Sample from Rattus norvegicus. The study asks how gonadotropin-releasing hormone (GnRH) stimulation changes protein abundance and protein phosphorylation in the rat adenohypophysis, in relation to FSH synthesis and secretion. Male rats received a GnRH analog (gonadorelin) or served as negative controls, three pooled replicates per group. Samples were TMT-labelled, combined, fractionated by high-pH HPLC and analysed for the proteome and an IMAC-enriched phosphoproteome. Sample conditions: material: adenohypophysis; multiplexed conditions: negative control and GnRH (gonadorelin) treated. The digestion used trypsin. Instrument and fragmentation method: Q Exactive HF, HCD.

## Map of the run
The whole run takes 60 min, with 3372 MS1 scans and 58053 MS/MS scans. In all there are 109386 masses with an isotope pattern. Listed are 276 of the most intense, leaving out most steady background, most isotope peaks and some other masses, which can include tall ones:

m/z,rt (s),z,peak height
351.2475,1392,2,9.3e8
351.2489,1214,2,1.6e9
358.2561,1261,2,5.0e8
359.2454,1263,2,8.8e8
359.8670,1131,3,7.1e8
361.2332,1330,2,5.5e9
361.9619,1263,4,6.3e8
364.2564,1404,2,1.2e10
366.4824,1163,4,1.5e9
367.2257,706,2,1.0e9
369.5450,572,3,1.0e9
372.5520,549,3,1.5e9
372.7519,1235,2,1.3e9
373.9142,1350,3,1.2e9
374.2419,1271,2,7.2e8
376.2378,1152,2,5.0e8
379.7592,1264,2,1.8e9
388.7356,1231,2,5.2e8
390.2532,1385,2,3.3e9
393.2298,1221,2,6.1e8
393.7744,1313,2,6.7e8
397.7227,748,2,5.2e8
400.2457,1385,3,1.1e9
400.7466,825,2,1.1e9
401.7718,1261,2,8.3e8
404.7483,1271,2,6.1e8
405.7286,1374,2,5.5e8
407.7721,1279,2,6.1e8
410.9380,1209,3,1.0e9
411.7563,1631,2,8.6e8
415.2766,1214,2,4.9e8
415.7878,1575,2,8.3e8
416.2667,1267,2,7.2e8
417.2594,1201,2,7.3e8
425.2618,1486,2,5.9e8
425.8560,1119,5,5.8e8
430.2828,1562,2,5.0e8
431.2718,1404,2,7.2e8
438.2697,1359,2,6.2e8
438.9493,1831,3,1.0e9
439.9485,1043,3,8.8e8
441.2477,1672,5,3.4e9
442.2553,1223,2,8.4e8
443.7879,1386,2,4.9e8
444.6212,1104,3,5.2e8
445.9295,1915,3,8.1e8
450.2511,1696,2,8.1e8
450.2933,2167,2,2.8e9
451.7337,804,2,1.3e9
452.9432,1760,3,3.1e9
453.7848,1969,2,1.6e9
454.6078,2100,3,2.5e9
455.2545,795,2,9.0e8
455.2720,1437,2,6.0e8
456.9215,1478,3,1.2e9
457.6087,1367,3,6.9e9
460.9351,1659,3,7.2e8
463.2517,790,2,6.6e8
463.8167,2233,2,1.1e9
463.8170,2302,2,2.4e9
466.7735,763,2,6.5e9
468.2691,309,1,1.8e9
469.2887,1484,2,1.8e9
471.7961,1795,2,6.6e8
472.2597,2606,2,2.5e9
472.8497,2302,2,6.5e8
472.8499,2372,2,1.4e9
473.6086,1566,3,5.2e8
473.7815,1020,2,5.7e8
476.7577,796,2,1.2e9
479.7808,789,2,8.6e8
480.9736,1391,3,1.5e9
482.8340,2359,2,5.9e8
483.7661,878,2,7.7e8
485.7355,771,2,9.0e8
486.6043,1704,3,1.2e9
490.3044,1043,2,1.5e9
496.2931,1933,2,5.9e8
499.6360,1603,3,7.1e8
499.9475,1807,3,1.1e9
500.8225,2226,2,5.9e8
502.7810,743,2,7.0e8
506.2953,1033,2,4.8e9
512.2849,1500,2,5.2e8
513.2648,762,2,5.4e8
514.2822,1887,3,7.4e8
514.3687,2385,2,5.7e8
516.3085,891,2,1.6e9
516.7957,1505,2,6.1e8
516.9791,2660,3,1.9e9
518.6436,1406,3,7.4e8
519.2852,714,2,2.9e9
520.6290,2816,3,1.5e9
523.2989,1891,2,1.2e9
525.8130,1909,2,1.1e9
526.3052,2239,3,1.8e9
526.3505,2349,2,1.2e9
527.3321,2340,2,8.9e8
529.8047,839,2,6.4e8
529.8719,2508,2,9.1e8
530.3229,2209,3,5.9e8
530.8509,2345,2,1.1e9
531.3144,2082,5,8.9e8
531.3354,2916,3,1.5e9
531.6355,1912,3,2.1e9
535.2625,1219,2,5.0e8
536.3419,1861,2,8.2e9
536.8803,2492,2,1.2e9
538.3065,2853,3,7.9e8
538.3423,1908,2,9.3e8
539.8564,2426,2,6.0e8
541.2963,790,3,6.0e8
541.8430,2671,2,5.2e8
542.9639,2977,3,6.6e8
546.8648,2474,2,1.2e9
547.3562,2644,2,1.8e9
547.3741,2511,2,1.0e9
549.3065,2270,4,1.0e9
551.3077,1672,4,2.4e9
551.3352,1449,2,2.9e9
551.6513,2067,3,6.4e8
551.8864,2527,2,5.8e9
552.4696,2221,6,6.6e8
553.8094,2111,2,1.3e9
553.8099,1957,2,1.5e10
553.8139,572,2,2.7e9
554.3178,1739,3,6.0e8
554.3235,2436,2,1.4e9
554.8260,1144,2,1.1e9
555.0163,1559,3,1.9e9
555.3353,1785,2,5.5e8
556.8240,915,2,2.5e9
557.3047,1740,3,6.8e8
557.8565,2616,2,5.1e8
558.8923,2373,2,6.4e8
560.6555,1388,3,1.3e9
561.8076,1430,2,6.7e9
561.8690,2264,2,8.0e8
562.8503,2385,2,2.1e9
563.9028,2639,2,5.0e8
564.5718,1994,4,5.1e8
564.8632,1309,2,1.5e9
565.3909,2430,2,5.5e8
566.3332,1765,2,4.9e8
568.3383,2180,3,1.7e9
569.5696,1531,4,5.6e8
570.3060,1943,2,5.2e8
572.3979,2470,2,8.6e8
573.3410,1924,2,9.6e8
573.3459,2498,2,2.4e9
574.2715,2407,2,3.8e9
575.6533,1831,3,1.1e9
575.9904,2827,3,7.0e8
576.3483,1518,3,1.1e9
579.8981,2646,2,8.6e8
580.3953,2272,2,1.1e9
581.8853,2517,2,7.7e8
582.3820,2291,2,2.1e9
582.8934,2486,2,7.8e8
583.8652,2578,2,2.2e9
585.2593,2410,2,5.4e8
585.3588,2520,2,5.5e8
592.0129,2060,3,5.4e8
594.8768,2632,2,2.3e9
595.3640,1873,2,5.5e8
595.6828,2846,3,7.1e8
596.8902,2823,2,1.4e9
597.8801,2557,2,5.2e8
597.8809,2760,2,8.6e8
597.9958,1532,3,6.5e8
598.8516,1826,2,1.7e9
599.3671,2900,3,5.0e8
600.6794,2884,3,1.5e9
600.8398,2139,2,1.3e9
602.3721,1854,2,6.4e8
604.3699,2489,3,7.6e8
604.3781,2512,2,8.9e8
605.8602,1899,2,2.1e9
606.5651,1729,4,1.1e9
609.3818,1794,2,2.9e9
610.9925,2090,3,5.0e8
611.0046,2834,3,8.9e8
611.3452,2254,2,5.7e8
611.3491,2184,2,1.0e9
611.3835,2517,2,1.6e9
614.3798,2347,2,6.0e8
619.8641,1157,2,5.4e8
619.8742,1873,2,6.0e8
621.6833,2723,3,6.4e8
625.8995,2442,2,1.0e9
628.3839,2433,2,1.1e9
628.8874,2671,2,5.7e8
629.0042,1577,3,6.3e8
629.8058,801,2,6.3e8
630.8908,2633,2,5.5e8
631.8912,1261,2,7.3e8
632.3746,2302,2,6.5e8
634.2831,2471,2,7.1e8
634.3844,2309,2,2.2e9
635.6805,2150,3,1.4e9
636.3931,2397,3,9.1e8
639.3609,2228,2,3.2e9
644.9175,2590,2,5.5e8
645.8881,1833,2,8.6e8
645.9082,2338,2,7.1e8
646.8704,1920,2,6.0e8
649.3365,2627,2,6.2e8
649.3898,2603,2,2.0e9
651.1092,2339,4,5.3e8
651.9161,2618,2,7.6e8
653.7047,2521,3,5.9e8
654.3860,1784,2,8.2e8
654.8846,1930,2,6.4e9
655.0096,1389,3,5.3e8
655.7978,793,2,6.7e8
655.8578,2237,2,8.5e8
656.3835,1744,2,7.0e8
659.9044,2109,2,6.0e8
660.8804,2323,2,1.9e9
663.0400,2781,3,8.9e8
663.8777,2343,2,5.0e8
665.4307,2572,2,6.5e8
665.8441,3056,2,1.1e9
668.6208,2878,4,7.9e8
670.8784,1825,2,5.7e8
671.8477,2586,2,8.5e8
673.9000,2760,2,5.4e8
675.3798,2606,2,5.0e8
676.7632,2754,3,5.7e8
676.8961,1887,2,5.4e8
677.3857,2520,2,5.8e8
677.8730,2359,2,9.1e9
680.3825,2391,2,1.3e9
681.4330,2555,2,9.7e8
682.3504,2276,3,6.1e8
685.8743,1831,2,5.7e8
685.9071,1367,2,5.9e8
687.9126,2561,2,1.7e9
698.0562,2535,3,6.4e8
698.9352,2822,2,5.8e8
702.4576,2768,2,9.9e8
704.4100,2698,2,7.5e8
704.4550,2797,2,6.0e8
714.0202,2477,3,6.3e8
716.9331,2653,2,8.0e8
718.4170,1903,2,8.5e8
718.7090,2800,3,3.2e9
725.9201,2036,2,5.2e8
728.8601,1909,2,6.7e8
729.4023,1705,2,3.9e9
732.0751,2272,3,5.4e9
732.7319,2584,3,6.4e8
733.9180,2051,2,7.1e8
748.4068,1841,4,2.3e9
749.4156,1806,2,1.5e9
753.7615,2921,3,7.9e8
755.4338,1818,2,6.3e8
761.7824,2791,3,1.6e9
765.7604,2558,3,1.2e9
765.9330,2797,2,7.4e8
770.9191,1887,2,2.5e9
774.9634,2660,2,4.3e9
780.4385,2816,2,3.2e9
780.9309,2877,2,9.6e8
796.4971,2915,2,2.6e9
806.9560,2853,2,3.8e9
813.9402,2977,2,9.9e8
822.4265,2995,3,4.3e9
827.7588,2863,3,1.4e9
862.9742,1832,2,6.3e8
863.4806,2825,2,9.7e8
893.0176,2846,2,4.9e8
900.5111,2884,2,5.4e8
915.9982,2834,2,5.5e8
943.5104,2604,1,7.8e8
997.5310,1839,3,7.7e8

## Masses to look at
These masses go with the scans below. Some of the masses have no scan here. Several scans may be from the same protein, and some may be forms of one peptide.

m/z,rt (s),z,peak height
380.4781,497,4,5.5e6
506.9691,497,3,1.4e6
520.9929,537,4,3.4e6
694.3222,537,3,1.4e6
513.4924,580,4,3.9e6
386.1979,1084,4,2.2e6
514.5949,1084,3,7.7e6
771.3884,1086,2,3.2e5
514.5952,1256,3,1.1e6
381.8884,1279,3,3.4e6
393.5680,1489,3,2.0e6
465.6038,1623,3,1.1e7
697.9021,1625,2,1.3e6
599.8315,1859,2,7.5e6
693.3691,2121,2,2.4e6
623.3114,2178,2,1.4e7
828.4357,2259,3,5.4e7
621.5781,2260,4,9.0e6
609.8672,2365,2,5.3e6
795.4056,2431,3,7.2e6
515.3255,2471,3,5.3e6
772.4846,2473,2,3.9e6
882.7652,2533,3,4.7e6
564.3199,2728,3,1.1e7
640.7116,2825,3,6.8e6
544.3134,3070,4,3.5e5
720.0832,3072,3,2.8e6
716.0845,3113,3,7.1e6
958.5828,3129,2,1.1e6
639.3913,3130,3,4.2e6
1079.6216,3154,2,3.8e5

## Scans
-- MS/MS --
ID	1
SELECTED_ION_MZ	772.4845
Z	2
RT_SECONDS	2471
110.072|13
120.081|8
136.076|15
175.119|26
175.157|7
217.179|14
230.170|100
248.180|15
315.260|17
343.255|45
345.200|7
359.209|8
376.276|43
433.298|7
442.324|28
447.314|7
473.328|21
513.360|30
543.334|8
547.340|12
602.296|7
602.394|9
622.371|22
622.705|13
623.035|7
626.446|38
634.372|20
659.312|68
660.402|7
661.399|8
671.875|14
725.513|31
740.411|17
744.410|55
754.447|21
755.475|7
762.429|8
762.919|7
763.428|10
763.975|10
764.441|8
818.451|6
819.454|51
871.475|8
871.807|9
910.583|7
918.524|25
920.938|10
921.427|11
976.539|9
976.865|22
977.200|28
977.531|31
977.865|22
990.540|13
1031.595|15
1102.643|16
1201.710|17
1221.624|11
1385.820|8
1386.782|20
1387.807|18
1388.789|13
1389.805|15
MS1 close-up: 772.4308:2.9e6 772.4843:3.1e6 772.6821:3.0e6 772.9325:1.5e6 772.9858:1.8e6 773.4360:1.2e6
ID: [TMT6plex]-IVALVGQSGGGK[TMT6plex] (prob. 99%)
Source protein: Mitochondrial potassium channel ATP-binding subunit (Abcb8, Q5RKI8)
What each peak is: 230.170 tag ion, 315.260 a1, 343.255 b1, 376.276 y1, 433.298 y2, 442.324 b2, 513.360 b3, 547.340 y4, 626.446 b4, 634.372 y5, 725.513 b5, 762.429 y6, 763.975 parent-NH3 2+, 819.454 y7, 918.524 y8, 1102.643 y10, 1201.710 y11

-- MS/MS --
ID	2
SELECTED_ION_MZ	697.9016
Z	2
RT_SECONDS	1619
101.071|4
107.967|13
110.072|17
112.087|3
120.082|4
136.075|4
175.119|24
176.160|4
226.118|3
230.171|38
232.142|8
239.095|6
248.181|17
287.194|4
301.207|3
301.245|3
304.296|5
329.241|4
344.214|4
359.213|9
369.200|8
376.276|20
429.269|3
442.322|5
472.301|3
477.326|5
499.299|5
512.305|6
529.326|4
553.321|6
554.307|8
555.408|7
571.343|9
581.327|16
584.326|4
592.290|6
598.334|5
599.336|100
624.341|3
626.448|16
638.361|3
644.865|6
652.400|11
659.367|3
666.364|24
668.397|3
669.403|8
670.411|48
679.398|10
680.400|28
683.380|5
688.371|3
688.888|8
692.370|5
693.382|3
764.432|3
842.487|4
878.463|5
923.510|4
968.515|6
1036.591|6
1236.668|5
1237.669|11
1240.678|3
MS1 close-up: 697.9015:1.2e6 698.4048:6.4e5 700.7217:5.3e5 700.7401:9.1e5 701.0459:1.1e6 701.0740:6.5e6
ID: [TMT6plex]-ELGLAEHQLR (prob. 90%)
Source protein: Integrator complex subunit 11 (Ints11, Q3MHC2)
What each peak is: 101.071 imm Q, 110.072 imm H, 112.087 imm R-NH3, 175.119 y1, 230.171 tag ion, 359.213 b1, 472.301 b2, 529.326 b3, 553.321 y4, 554.307 b8 2+, 688.888 parent-H2O 2+, 842.487 b6, 923.510 y8, 1036.591 y9

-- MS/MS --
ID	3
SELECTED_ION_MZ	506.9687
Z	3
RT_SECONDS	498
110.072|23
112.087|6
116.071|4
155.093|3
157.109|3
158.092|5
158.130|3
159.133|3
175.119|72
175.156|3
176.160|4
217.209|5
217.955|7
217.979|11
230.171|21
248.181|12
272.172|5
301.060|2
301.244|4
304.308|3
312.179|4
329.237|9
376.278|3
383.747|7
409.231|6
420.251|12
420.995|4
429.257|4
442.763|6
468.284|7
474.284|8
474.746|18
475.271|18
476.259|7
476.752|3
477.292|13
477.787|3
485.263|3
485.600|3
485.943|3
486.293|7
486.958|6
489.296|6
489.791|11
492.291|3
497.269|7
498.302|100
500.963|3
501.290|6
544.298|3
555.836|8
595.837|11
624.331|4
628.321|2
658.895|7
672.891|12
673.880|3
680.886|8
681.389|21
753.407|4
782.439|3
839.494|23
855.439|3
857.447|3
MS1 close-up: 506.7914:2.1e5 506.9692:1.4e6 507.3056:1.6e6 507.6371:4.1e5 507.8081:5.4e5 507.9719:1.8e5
ID: [TMT6plex]-VHTGEK[TMT6plex]PHR (prob. 99%)
Source protein: Zinc finger protein 771 (Zfp771, F1M1R7)
What each peak is: 110.072 imm H, 112.087 imm R-NH3, 157.109 y1-H2O, 158.092 y1-NH3, 175.119 y1, 230.171 tag ion, 301.244 a1, 312.179 y2, 329.237 b1, 383.747 y4 2+, 409.231 y3, 500.963 parent-H2O 3+, 501.290 parent-NH3 3+, 555.836 b6 2+, 595.837 y8 2+, 672.891 b8 2+, 753.407 b5

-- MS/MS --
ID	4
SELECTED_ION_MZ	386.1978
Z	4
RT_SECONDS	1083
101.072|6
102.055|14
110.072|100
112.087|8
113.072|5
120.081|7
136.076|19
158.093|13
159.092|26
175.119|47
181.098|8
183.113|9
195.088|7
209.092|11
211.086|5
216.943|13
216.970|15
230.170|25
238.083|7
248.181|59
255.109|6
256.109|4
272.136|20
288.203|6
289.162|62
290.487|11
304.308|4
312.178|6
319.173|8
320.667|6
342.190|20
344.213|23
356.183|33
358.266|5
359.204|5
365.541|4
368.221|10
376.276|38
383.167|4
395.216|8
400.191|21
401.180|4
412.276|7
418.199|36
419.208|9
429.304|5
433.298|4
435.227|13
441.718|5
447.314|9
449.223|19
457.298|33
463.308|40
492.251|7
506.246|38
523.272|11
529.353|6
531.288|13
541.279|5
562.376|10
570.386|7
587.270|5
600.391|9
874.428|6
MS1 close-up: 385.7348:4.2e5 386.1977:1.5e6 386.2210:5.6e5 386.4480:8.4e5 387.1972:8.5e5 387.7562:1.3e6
ID: [TMT6plex]-HGESAWNLENR (prob. 99%)
Source protein: Phosphoglycerate mutase 1 (Pgam1, P25113)
What each peak is: 102.055 imm E, 110.072 imm H, 112.087 imm R-NH3, 158.093 y1-NH3, 159.092 imm W, 175.119 y1, 230.170 tag ion, 272.136 y2-NH3, 289.162 y2, 320.667 b4 2+, 356.183 b5 2+, 400.191 y3-H2O, 401.180 y3-NH3, 418.199 y3, 449.223 b6 2+, 506.246 b7 2+, 531.288 y4

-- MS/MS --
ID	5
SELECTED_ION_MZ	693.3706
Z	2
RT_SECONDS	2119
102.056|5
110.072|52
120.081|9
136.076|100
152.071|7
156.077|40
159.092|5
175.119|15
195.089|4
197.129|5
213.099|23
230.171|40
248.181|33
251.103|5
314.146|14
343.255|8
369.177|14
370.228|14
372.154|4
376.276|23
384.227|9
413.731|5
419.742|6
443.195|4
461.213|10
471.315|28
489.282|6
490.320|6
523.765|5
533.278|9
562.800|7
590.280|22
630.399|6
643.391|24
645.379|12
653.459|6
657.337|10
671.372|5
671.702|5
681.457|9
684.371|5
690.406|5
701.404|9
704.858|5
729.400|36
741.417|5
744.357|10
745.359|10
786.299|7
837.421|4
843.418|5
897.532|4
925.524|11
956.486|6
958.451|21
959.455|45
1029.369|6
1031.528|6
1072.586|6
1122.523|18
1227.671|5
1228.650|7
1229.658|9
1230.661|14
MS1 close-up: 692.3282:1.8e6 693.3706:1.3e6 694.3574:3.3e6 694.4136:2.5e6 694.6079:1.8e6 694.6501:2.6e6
ID: [TMT6plex]-ESSPVPVFTGH (prob. 98%)
Source protein: Polynucleotide 5'-hydroxyl-kinase NOL9 (Nol9, A0A8I5YBW7)
What each peak is: 102.056 imm E, 110.072 imm H, 120.081 imm F, 156.077 y1, 195.089 y2-H2O, 213.099 y2, 230.171 tag ion, 314.146 y3, 461.213 y4, 533.278 b3, 657.337 y6, 701.404 a5, 729.400 b5, 897.532 a7, 925.524 b7, 1072.586 b8, 1230.661 b10

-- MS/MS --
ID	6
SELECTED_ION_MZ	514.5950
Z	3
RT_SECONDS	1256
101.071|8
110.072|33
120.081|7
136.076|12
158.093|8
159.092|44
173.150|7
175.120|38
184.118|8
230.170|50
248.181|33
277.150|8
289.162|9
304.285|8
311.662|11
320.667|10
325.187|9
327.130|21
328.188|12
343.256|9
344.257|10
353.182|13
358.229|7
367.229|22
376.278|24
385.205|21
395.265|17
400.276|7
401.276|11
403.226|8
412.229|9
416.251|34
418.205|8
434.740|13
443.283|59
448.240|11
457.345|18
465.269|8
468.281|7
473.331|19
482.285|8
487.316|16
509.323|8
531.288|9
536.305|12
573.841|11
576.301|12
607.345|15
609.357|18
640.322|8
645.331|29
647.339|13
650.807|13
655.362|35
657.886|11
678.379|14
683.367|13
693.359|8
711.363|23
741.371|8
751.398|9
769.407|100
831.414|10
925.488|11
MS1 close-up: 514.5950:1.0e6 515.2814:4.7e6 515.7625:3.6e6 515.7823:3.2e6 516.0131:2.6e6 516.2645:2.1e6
Same neutral mass as scan 4, in a different charge state, but 3 min later. Recurring here: scan 4's b4 2+, y1, y2, y3 and y4.
ID: [TMT6plex]-HGESAWNLENR (prob. 99%)
Source protein: Phosphoglycerate mutase 1 (Pgam1, P25113)
What each peak is: 110.072 imm H, 158.093 y1-NH3, 159.092 imm W, 175.120 y1, 184.118 b1 2+, 230.170 tag ion, 277.150 b3 2+, 289.162 y2, 311.662 b4-H2O 2+, 320.667 b4 2+, 367.229 b1, 418.205 y3, 531.288 y4, 640.322 b4, 645.331 y5, 683.367 a5, 693.359 b5-H2O, 711.363 b5, 831.414 y6

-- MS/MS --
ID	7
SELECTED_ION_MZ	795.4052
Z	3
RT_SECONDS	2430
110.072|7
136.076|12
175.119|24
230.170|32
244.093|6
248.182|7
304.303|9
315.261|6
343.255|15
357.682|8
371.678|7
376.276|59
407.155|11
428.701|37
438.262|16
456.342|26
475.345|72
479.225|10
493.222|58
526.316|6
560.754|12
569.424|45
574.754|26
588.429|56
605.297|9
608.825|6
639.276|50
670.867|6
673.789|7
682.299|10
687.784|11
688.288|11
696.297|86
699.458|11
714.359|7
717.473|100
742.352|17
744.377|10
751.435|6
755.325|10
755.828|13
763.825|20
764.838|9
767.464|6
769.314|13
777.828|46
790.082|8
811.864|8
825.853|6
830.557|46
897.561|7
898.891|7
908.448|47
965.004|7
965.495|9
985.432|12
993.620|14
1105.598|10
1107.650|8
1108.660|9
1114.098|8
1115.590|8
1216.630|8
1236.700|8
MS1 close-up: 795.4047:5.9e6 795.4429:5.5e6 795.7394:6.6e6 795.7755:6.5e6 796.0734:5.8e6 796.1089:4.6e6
ID: [TMT6plex]-TNC[Carbamidomethyl]HNEYENYIEIVK[TMT6plex] (prob. 99%)
Source protein: Polynucleotide 5'-hydroxyl-kinase NOL9 (Nol9, A0A8I5YBW7)
What each peak is: 110.072 imm H, 136.076 imm Y, 230.170 tag ion, 244.093 internal NE, 371.678 b4 2+, 376.276 y1, 407.155 internal NEY, 428.701 b5 2+, 475.345 y2, 493.222 b6 2+, 574.754 b7 2+, 588.429 y3, 605.297 b3, 639.276 b8 2+, 687.784 b9-NH3 2+, 688.288 b9-NH3 2+ M+1, 696.297 b9 2+, 699.458 y4-H2O, 714.359 a4, 717.473 y4, 742.352 b4, 769.314 b10-NH3 2+, 777.828 b10 2+, 825.853 b11-NH3 2+, 830.557 y5, 898.891 b12 2+, 985.432 b6, 993.620 y6, 1236.700 y8

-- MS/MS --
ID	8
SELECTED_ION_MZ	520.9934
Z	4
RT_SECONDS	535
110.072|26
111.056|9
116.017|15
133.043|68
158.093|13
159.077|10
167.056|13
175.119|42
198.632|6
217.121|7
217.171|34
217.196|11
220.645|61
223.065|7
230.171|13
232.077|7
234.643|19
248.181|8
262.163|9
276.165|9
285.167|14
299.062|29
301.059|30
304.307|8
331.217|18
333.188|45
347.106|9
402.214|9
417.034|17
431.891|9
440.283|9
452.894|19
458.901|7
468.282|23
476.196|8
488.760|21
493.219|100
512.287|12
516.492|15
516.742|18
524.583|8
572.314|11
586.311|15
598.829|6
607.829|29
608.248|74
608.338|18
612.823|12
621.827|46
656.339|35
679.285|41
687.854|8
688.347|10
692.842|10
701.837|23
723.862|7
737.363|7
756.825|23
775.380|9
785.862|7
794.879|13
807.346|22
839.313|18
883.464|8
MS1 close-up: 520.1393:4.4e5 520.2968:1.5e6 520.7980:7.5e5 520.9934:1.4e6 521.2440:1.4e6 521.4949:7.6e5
ID: [TMT6plex]-THTGERPYAC[Carbamidomethyl]ADC[Carbamidomethyl]GTR (prob. 99%)
Source protein: Zinc finger protein 771 (Zfp771, F1M1R7)
What each peak is: 110.072 imm H, 133.043 imm C(cam), 158.093 y1-NH3, 159.077 internal TG, 175.119 y1, 230.171 tag ion, 232.077 internal AC[Carbamidomethyl], 234.643 b2 2+, 276.165 y2, 285.167 b3 2+, 331.217 b1, 333.188 y3, 347.106 internal C[Carbamidomethyl]AD, 440.283 a2, 468.282 b2, 476.196 y4-NH3, 493.219 y4, 516.492 parent-H2O 4+, 516.742 parent-NH3 4+, 586.311 b8 2+, 608.248 y5, 608.338 b4-H2O, 612.823 b9-H2O 2+, 621.827 b9 2+, 679.285 y6, 692.842 b10-H2O 2+, 701.837 b10 2+, 737.363 b11 2+, 756.825 y13 2+, 785.862 b12-H2O 2+, 794.879 b12 2+, 807.346 y14 2+, 839.313 y7

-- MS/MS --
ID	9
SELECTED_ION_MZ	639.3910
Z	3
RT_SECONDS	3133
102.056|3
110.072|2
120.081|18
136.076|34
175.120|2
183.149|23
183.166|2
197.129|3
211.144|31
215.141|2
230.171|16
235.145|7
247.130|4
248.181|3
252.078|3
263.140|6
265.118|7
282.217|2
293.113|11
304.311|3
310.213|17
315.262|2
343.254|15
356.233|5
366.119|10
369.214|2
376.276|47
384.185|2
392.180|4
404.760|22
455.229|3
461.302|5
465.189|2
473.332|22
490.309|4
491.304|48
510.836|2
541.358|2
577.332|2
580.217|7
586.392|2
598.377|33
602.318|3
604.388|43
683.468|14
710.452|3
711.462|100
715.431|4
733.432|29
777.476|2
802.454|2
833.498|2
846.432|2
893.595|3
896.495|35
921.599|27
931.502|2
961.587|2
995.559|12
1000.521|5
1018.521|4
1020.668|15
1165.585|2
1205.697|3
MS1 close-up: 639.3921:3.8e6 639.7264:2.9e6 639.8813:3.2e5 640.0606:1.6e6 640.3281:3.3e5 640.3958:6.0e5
ID: [TMT6plex]-LPTGIPIVYELDK[TMT6plex] (prob. 99%)
Source protein: Phosphoglycerate mutase 1 (Pgam1, P25113)
What each peak is: 102.056 imm E, 136.076 imm Y, 183.149 internal IP-CO, 211.144 internal IP, 230.171 tag ion, 235.145 internal VY-CO, 263.140 internal VY, 265.118 internal YE-CO, 293.113 internal YE, 310.213 internal PIV, 315.262 a1, 343.254 b1, 369.214 internal PTGI, 376.276 y1, 392.180 internal VYE, 491.304 y2, 541.358 b3, 598.377 b4, 602.318 internal PIVYE, 604.388 y3, 683.468 a5, 711.462 b5, 733.432 y4, 896.495 y5, 921.599 b7, 995.559 y6, 1020.668 b8, 1205.697 y8

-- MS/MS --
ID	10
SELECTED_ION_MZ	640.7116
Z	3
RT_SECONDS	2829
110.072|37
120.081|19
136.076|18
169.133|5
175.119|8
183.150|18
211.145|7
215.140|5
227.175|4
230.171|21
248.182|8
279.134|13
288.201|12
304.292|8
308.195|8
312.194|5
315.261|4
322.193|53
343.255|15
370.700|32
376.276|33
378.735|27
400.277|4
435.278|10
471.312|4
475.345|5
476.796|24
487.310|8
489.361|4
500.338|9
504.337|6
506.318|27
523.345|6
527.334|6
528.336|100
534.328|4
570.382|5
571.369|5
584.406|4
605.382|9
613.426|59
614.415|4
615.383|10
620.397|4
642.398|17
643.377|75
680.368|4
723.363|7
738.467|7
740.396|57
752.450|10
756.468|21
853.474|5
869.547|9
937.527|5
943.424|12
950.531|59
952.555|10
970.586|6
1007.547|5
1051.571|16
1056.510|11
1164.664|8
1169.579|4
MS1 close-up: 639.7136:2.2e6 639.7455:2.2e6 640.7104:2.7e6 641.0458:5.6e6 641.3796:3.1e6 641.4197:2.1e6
ID: [TMT6plex]-LYHILTPLPPEELR (prob. 99%)
Source protein: Polynucleotide 5'-hydroxyl-kinase NOL9 (Nol9, A0A8I5YBW7)
What each peak is: 110.072 imm H, 136.076 imm Y, 175.119 y1, 183.150 internal PL-CO, 211.145 internal PL, 215.140 internal LT, 227.175 internal IL, 230.171 tag ion, 288.201 y2, 308.195 internal PLP, 312.194 internal LTP, 315.261 a1, 322.193 b3 2+, 343.255 b1, 370.700 y6 2+, 378.735 b4 2+, 435.278 b5 2+, 476.796 b6-H2O 2+, 506.318 b2, 534.328 b7 2+, 615.383 a3, 643.377 b3, 723.363 y6-NH3, 740.396 y6, 752.450 b11 2+, 756.468 b4, 853.474 y7, 869.547 b5, 950.531 y8, 970.586 b6, 1051.571 y9, 1164.664 y10

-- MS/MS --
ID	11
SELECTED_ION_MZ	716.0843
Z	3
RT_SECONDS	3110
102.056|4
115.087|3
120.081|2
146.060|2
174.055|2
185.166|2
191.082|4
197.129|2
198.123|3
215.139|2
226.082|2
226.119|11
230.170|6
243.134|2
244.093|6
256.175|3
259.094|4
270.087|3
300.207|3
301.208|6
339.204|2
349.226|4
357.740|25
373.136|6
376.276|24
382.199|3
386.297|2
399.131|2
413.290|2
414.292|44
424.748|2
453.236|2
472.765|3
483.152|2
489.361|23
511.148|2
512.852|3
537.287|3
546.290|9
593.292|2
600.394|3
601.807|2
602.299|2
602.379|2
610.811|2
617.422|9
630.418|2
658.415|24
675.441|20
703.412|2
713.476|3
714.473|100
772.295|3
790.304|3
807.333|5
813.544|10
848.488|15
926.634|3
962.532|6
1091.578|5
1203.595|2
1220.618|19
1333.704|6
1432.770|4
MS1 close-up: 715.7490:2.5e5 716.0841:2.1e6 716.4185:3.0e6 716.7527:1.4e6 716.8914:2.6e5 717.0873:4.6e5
ID: [TMT6plex]-ALPFW[Trp->Kynurenin]NEEIVPQIK[TMT6plex] (prob. 90%)
Source protein: Phosphoglycerate mutase 1 (Pgam1, P25113)
What each peak is: 102.056 imm E, 120.081 imm F, 197.129 internal VP, 198.123 internal PQ-CO, 215.139 internal EI-CO, 226.082 internal NE-H2O, 226.119 internal PQ, 230.170 tag ion, 243.134 internal EI, 244.093 internal NE, 259.094 internal EE, 301.208 b1, 339.204 internal PQI, 349.226 y4-NH3 2+, 357.740 y4 2+, 373.136 internal NEE, 376.276 y1, 386.297 a2, 414.292 b2, 489.361 y2, 600.394 y3-NH3, 617.422 y3, 630.418 a4, 658.415 b4, 714.473 y4, 807.333 internal PFW[Trp->Kynurenin]NEE, 813.544 y5, 848.488 b5, 926.634 y6, 962.532 b6, 1091.578 b7, 1203.595 b8-NH3, 1220.618 b8, 1333.704 b9, 1432.770 b10

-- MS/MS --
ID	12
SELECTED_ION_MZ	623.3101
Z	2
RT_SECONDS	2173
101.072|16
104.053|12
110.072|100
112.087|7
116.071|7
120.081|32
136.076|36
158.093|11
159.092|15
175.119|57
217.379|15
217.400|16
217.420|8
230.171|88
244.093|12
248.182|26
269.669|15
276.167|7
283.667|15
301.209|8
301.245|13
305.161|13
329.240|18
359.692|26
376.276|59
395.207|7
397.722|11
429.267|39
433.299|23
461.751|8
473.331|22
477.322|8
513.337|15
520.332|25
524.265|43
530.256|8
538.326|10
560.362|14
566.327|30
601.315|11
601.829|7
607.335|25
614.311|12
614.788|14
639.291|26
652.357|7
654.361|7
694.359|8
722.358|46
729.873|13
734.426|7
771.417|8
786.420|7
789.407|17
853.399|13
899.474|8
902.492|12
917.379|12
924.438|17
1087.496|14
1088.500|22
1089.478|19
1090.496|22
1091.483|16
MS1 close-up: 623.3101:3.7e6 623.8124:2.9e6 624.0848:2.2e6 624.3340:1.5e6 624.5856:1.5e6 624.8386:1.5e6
ID: [TMT6plex]-VYDDMAFR (prob. 99%)
Source protein: CLPTM1 regulator of GABA type A receptor forward trafficking (Clptm1, A0ABK0M049)
What each peak is: 104.053 imm M, 112.087 imm R-NH3, 120.081 imm F, 136.076 imm Y, 158.093 y1-NH3, 175.119 y1, 230.171 tag ion, 301.245 a1, 305.161 y2-NH3, 329.240 b1, 524.265 y4, 607.335 b3, 614.311 parent-H2O 2+, 639.291 y5, 694.359 a4, 722.358 b4, 853.399 b5, 917.379 y7, 924.438 b6

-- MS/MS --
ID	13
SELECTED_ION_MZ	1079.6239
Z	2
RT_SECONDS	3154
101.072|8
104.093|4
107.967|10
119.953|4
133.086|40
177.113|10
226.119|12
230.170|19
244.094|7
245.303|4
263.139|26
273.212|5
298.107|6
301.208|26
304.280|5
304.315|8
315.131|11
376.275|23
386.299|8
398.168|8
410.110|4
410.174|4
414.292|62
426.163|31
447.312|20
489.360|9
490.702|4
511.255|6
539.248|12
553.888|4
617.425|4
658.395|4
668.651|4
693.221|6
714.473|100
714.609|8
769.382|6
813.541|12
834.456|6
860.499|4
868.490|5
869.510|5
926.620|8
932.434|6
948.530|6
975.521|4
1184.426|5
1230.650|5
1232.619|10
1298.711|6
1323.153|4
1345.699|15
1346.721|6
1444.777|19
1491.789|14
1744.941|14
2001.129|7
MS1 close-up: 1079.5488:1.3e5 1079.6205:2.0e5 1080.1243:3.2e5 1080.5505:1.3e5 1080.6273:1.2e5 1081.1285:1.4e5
ID: [TMT6plex]-ALPFW[Oxidation]NEEIVPQIK[TMT6plex] (prob. 40%); or [TMT6plex]-ALP[Oxidation]FWNEEIVPQIK[TMT6plex] (prob. 30%); or something unlisted (prob. 30%)
Source protein: Phosphoglycerate mutase 1 (Pgam1, P25113), if the peptide is right
What each peak is (first sequence): 101.072 imm Q, 226.119 internal PQ, 230.170 tag ion, 244.094 internal NE, 273.212 a1, 301.208 b1, 376.275 y1, 386.299 a2, 414.292 b2, 489.360 y2, 617.425 y3, 714.473 y4, 813.541 y5, 860.499 b5, 926.620 y6, 1232.619 b8, 1345.699 b9, 1444.777 b10, 1744.941 y12

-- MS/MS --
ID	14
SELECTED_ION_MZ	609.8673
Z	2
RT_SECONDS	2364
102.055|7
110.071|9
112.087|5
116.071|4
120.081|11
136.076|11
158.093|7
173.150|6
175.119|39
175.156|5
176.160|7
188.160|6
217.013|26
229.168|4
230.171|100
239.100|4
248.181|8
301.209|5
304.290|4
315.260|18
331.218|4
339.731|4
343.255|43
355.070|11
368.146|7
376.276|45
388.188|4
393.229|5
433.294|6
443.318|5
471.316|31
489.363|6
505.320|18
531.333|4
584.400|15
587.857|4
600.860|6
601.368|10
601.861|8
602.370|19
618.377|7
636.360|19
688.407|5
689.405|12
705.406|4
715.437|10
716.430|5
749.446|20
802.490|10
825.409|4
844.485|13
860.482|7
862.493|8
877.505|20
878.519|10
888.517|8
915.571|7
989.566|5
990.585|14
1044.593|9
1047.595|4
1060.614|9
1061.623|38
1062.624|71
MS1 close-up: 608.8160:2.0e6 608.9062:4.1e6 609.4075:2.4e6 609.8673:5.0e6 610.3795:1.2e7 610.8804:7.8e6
ID: [TMT6plex]-TTVASLLER (prob. 99%)
Source protein: Mitochondrial potassium channel ATP-binding subunit (Abcb8, Q5RKI8)
What each peak is: 102.055 imm E, 112.087 imm R-NH3, 158.093 y1-NH3, 175.119 y1, 230.171 tag ion, 331.218 b1, 531.333 b3, 600.860 parent-H2O 2+, 602.370 b4, 688.407 y6, 689.405 b5, 802.490 b6, 888.517 y8, 915.571 b7

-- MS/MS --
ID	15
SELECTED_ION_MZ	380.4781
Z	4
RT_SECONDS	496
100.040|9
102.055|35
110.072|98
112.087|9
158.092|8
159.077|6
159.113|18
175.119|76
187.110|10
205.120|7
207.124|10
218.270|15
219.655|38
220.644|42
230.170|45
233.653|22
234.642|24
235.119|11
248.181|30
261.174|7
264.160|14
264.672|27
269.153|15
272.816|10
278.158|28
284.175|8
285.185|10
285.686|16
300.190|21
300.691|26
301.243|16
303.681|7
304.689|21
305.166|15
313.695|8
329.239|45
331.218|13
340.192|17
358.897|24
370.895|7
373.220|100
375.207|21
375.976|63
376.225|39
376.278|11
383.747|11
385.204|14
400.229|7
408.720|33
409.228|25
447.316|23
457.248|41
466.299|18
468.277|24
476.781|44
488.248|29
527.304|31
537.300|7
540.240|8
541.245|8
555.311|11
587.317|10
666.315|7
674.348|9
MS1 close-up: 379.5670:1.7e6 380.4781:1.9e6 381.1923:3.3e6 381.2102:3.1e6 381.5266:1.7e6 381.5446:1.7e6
Same neutral mass as scan 3, at another charge and at about the same time. Recurring here: that scan's b1, y1, y3 and y4 2+.
ID: [TMT6plex]-VHTGEK[TMT6plex]PHR (prob. 99%)
Source protein: Zinc finger protein 771 (Zfp771, F1M1R7)
What each peak is: 102.055 imm E, 110.072 imm H, 112.087 imm R-NH3, 158.092 y1-NH3, 175.119 y1, 205.120 y3 2+, 230.170 tag ion, 233.653 b2 2+, 284.175 b3 2+, 301.243 a1, 303.681 b4-H2O 2+, 329.239 b1, 370.895 b6 3+, 375.976 parent-H2O 4+, 376.225 parent-NH3 4+, 383.747 y4 2+, 409.228 y3, 466.299 b2, 476.781 y6 2+, 527.304 y7 2+, 587.317 y8-NH3 2+

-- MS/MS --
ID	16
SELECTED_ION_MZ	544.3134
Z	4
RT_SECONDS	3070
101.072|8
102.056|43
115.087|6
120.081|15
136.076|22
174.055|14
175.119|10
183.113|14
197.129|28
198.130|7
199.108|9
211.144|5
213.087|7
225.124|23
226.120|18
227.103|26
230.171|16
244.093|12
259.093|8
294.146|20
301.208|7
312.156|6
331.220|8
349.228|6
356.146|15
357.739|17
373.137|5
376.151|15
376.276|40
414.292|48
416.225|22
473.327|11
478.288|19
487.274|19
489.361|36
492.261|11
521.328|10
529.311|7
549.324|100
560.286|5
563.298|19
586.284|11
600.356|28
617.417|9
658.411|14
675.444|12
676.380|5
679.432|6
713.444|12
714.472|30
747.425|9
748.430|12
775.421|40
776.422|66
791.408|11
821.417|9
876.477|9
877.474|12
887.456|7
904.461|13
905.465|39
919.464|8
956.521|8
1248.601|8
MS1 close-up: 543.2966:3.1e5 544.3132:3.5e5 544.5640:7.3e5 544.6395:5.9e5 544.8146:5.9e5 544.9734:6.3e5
Relative to scan 11, this peptide measures about 27.99 Da heavier. The peaks in common include scan 11's b1, b2, b4, y1, y2, y3, y4 and y4 2+. Moved by the same mass: that scan's b5 to 876.477, b8 to 1248.601.
ID: [TMT6plex]-ALPFW[Dioxidation]NEEIVPQIK[TMT6plex] (prob. 90%)
Source protein: Phosphoglycerate mutase 1 (Pgam1, P25113)
What each peak is: 101.072 imm Q, 102.056 imm E, 120.081 imm F, 230.171 tag ion, 301.208 b1, 349.228 y4-NH3 2+, 357.739 y4 2+, 373.137 internal NEE, 376.276 y1, 414.292 b2, 489.361 y2, 617.417 y3, 658.411 b4, 714.472 y4, 876.477 b5, 1248.601 b8

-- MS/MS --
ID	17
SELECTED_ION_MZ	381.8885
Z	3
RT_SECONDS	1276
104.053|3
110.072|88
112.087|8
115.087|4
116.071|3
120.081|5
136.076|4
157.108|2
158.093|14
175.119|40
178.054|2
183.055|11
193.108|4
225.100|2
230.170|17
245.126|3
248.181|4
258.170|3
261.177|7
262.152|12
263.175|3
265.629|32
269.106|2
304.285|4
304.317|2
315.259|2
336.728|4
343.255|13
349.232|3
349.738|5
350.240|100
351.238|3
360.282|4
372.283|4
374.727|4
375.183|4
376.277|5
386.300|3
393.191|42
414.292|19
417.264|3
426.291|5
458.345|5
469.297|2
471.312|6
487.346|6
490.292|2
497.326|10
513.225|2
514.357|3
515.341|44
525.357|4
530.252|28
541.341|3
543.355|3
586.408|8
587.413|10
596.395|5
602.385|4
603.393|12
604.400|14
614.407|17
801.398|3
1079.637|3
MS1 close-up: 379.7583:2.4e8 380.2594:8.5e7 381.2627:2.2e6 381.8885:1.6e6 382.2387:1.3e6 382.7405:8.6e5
ID: [TMT6plex]-LATVHMSR (prob. 99%)
Source protein: CLPTM1 regulator of GABA type A receptor forward trafficking (Clptm1, A0ABK0M049)
What each peak is: 104.053 imm M, 110.072 imm H, 112.087 imm R-NH3, 157.108 y1-H2O, 158.093 y1-NH3, 175.119 y1, 230.170 tag ion, 245.126 y2-NH3, 262.152 y2, 265.629 y4 2+, 269.106 internal HM, 315.259 a1, 343.255 b1, 375.183 y3-H2O, 386.300 a2, 393.191 y3, 414.292 b2, 487.346 a3, 497.326 b3-H2O, 513.225 y4-NH3, 515.341 b3, 530.252 y4, 596.395 b4-H2O, 614.407 b4, 801.398 y7

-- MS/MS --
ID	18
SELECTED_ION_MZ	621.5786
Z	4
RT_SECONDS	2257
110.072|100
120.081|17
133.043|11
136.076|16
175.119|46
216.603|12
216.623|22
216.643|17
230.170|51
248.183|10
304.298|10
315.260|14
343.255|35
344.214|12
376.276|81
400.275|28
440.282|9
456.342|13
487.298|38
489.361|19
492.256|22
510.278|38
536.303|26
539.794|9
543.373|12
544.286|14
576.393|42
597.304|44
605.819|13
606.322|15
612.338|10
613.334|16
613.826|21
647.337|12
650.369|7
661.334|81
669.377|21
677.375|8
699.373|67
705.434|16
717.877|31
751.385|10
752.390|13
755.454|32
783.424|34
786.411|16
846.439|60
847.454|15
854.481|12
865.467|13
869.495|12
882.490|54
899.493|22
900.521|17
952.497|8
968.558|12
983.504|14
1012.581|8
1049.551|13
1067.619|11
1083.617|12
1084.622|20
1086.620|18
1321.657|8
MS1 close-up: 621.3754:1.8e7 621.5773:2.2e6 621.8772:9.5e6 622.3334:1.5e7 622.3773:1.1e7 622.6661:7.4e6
ID: [TMT6plex]-RYADLTEDQLPSC[Carbamidomethyl]ESLK[TMT6plex] (prob. 99%)
Source protein: Phosphoglycerate mutase 1 (Pgam1, P25113)
What each peak is: 133.043 imm C(cam), 136.076 imm Y, 230.170 tag ion, 344.214 y4-H2O 2+, 376.276 y1, 489.361 y2, 539.794 b7 2+, 576.393 y3, 597.304 b8 2+, 661.334 b9 2+, 705.434 y4, 717.877 b10 2+, 847.454 y5-H2O, 865.467 y5, 952.497 y6, 1049.551 y7, 1321.657 b9

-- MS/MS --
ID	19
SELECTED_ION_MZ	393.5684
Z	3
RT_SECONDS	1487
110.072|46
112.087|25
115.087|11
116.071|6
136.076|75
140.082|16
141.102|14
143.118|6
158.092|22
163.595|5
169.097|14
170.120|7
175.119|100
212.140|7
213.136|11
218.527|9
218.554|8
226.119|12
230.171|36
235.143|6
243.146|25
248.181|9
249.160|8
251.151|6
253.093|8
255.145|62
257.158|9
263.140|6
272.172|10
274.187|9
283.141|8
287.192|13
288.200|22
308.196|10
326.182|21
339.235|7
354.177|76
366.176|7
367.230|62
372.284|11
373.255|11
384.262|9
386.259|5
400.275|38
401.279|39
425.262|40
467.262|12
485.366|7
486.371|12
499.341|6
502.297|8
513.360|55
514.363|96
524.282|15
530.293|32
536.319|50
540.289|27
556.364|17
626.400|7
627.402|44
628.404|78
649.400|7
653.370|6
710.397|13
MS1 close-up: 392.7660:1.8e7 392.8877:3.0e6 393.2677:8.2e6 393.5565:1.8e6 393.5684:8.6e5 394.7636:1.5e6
ID: [TMT6plex]-HYIYVVR (prob. 99%)
Source protein: Phosphatidylinositol 4-phosphate 3-kinase C2 domain-containing subunit alpha (Pik3c2a, D3ZTF6)
What each peak is: 110.072 imm H, 112.087 imm R-NH3, 136.076 imm Y, 158.092 y1-NH3, 175.119 y1, 230.171 tag ion, 257.158 y2-NH3, 274.187 y2, 339.235 a1, 367.230 b1, 373.255 y3, 502.297 a2, 530.293 b2, 536.319 y4, 649.400 y5

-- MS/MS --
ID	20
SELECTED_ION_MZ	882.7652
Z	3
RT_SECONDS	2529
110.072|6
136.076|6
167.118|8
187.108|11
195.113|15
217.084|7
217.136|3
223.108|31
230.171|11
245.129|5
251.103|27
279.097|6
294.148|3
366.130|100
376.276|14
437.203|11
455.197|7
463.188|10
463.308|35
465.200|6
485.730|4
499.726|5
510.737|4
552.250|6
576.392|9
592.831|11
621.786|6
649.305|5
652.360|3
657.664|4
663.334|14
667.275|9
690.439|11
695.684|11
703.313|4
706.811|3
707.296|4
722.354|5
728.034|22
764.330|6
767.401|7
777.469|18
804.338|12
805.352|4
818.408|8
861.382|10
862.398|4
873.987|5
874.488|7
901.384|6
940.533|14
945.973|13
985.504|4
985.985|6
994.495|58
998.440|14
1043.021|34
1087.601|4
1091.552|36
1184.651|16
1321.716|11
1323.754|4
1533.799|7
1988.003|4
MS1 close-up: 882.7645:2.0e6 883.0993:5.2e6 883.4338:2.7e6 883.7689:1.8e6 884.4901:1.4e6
ID: SYDVPPPPMEPDHPFYSNISK[TMT6plex] (prob. 99%)
Source protein: Phosphoglycerate mutase 1 (Pgam1, P25113)
What each peak is: 110.072 imm H, 136.076 imm Y, 167.118 internal PP-CO, 195.113 internal PP, 217.136 internal PF-CO, 223.108 a2, 230.171 tag ion, 245.129 internal PF, 251.103 b2, 279.097 internal YD, 366.130 b3, 376.276 y1, 437.203 a4, 455.197 internal PPME, 463.308 y2, 465.200 b4, 552.250 internal PPPME, 576.392 y3, 592.831 y8 2+, 649.305 internal PPPPME, 652.360 y9-H2O 2+, 667.275 internal PPMEPD, 690.439 y4, 722.354 internal PFYSNI, 767.401 y11 2+, 777.469 y5, 940.533 y6, 945.973 y14 2+, 985.504 y15-H2O 2+, 985.985 y15-NH3 2+, 994.495 y15 2+, 1043.021 y16 2+, 1087.601 y7, 1091.552 y17 2+, 1184.651 y8, 1321.716 y9, 1533.799 y11, 1988.003 y15

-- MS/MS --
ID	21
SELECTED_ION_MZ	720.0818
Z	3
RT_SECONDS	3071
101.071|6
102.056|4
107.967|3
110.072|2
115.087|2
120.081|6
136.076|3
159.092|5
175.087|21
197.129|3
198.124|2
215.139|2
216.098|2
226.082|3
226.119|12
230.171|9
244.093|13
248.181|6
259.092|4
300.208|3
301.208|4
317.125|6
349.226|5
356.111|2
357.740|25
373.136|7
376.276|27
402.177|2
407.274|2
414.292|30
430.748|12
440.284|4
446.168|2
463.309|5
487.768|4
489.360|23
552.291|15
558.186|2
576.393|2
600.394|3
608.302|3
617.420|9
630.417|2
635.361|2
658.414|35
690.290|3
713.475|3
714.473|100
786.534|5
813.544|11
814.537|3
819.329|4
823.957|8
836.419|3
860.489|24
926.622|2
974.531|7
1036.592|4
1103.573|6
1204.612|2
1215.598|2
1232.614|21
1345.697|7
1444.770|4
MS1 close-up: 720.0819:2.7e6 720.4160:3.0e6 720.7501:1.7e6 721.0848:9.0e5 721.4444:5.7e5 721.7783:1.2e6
Compared with scan 11, this peptide measures about 11.99 Da heavier. Shared peaks include scan 11's b4, y1, y2, y3, y4, y4 2+, y5 and y6. Moved by the same mass: scan 11's b5 to 860.489, b6 to 974.531, b7 to 1103.573, b8 to 1232.614, b9 to 1345.697.
ID: [TMT6plex]-ALPFW[Oxidation]NEEIVPQIK[TMT6plex] (prob. 90%)
Source protein: Phosphoglycerate mutase 1 (Pgam1, P25113)
What each peak is: 101.071 imm Q, 102.056 imm E, 120.081 imm F, 159.092 imm W, 197.129 internal VP, 198.124 internal PQ-CO, 216.098 internal NE-CO, 226.082 internal NE-H2O, 226.119 internal PQ, 230.171 tag ion, 244.093 internal NE, 259.092 internal EE, 301.208 b1, 317.125 internal W[Oxidation]N, 349.226 y4-NH3 2+, 357.740 y4 2+, 373.136 internal NEE, 376.276 y1, 407.274 y5 2+, 414.292 b2, 446.168 internal W[Oxidation]NE, 489.360 y2, 600.394 y3-NH3, 617.420 y3, 630.417 a4, 658.414 b4, 690.290 internal PFW[Oxidation]NE, 714.473 y4, 813.544 y5, 819.329 internal PFW[Oxidation]NEE, 860.489 b5, 926.622 y6, 974.531 b6, 1103.573 b7, 1215.598 b8-NH3, 1232.614 b8, 1345.697 b9, 1444.770 b10

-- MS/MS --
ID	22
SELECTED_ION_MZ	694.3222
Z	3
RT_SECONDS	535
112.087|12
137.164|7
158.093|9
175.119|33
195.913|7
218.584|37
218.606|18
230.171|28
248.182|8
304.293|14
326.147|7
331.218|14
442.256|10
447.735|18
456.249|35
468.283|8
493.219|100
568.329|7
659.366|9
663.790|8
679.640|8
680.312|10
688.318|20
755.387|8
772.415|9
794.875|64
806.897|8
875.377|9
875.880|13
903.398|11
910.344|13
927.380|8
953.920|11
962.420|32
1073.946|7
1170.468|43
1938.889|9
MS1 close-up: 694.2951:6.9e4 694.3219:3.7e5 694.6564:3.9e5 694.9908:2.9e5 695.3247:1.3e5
The same neutral mass as scan 8, at another charge and at about the same time. The peaks in common include that scan's b1, b2, b12 2+, y1 and y4.
ID: [TMT6plex]-THTGERPYAC[Carbamidomethyl]ADC[Carbamidomethyl]GTR (prob. 99%)
Source protein: Zinc finger protein 771 (Zfp771, F1M1R7)
What each peak is: 112.087 imm R-NH3, 158.093 y1-NH3, 175.119 y1, 230.171 tag ion, 331.218 b1, 447.735 b6-NH3 2+, 456.249 b6 2+, 468.283 b2, 493.219 y4, 663.790 y11 2+, 688.318 parent-H2O 3+, 755.387 b5, 794.875 b12 2+, 875.880 y15 2+, 903.398 b14 2+, 910.344 y8, 953.920 b15 2+, 1170.468 y10

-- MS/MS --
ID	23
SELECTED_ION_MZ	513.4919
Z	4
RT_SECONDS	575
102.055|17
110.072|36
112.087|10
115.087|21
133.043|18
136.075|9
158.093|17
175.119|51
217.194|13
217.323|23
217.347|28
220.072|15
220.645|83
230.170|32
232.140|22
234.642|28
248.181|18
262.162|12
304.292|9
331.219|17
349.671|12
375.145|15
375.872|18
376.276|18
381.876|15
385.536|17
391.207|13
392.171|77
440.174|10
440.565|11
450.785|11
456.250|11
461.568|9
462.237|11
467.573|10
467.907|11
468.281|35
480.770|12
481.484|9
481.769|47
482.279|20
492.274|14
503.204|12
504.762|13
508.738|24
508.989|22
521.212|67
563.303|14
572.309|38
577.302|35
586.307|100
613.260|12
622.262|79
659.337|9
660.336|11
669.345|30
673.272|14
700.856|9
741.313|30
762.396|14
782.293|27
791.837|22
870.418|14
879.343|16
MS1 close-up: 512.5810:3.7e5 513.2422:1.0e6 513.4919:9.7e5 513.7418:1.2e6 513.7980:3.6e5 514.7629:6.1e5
ID: [TMT6plex]-THTGERPYPC[Carbamidomethyl]TEC[Carbamidomethyl]GR picked at isotope +1 (prob. 99%)
Source protein: Zinc finger protein 771 (Zfp771, F1M1R7)
What each peak is: 102.055 imm E, 110.072 imm H, 112.087 imm R-NH3, 133.043 imm C(cam), 136.075 imm Y, 158.093 y1-NH3, 175.119 y1, 230.170 tag ion, 232.140 y2, 234.642 b2 2+, 331.219 b1, 375.145 y3-NH3, 391.207 b8 3+, 392.171 y3, 440.174 y7 2+, 456.250 b6 2+, 468.281 b2, 503.204 y4-H2O, 508.738 parent-H2O 4+, 508.989 parent-NH3 4+, 521.212 y4, 577.302 b8-H2O 2+, 586.307 b8 2+, 622.262 y5, 741.313 y12 2+, 782.293 y6, 791.837 y13 2+, 879.343 y7

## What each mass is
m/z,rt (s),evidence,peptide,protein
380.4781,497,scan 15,[TMT6plex]-VHTGEK[TMT6plex]PHR,Zfp771
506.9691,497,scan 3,[TMT6plex]-VHTGEK[TMT6plex]PHR,Zfp771
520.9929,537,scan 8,[TMT6plex]-THTGERPYAC[Carbamidomethyl]ADC[Carbamidomethyl]GTR,Zfp771
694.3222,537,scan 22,[TMT6plex]-THTGERPYAC[Carbamidomethyl]ADC[Carbamidomethyl]GTR,Zfp771
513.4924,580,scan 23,[TMT6plex]-THTGERPYPC[Carbamidomethyl]TEC[Carbamidomethyl]GR picked at isotope +1,Zfp771
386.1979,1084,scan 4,[TMT6plex]-HGESAWNLENR,Pgam1
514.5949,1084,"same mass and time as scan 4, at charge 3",[TMT6plex]-HGESAWNLENR,Pgam1
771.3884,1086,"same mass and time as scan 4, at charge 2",[TMT6plex]-HGESAWNLENR,Pgam1
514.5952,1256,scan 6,[TMT6plex]-HGESAWNLENR,Pgam1
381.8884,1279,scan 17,[TMT6plex]-LATVHMSR,Clptm1
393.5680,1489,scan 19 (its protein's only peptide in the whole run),[TMT6plex]-HYIYVVR,Pik3c2a (rests on one peptide)
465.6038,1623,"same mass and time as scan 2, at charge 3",[TMT6plex]-ELGLAEHQLR,Ints11
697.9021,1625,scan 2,[TMT6plex]-ELGLAEHQLR,Ints11
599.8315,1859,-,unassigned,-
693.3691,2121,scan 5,[TMT6plex]-ESSPVPVFTGH,Nol9
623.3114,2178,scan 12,[TMT6plex]-VYDDMAFR,Clptm1
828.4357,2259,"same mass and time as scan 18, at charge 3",[TMT6plex]-RYADLTEDQLPSC[Carbamidomethyl]ESLK[TMT6plex],Pgam1
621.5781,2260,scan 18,[TMT6plex]-RYADLTEDQLPSC[Carbamidomethyl]ESLK[TMT6plex],Pgam1
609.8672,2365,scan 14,[TMT6plex]-TTVASLLER,Abcb8
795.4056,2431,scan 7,[TMT6plex]-TNC[Carbamidomethyl]HNEYENYIEIVK[TMT6plex],Nol9
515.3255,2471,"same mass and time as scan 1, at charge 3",[TMT6plex]-IVALVGQSGGGK[TMT6plex],Abcb8
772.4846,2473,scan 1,[TMT6plex]-IVALVGQSGGGK[TMT6plex],Abcb8
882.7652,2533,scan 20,SYDVPPPPMEPDHPFYSNISK[TMT6plex],Pgam1
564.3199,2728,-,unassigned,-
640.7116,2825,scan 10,[TMT6plex]-LYHILTPLPPEELR,Nol9
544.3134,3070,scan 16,[TMT6plex]-ALPFW[Dioxidation]NEEIVPQIK[TMT6plex],Pgam1
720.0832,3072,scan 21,[TMT6plex]-ALPFW[Oxidation]NEEIVPQIK[TMT6plex],Pgam1
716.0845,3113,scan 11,[TMT6plex]-ALPFW[Trp->Kynurenin]NEEIVPQIK[TMT6plex],Pgam1
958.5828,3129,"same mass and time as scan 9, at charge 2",[TMT6plex]-LPTGIPIVYELDK[TMT6plex],Pgam1
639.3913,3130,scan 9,[TMT6plex]-LPTGIPIVYELDK[TMT6plex],Pgam1
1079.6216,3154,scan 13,[TMT6plex]-ALPFW[Oxidation]NEEIVPQIK[TMT6plex] (only a guess),"Pgam1, if the peptide is right"

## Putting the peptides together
- Scans 1 and 14: 2 peptides of Mitochondrial potassium channel ATP-binding subunit (Abcb8, Q5RKI8). These scans cover residues 484-504 of its 714 residues.
- Scans 3, 8, 15, 22 and 23: 3 peptides of Zinc finger protein 771 (Zfp771, F1M1R7). These scans cover residues 237-252, 265-273 and 293-307 of its 358 residues.
- Scans 4, 6, 9, 11, 16, 18, 20 and 21: 5 peptides of Phosphoglycerate mutase 1 (Pgam1, P25113). These scans cover residues 11-21, 118-138, 141-157, 163-176 and 210-222 of its 254 residues. Scan 13 may belong here too.
- Scans 5, 7 and 10: 3 peptides of Polynucleotide 5'-hydroxyl-kinase NOL9 (Nol9, A0A8I5YBW7). These scans cover residues 394-408, 502-512 and 638-651 of its 715 residues.
- Scans 12 and 17: 2 peptides of CLPTM1 regulator of GABA type A receptor forward trafficking (Clptm1, A0ABK0M049). These scans cover residues 208-215 and 490-497 of its 684 residues.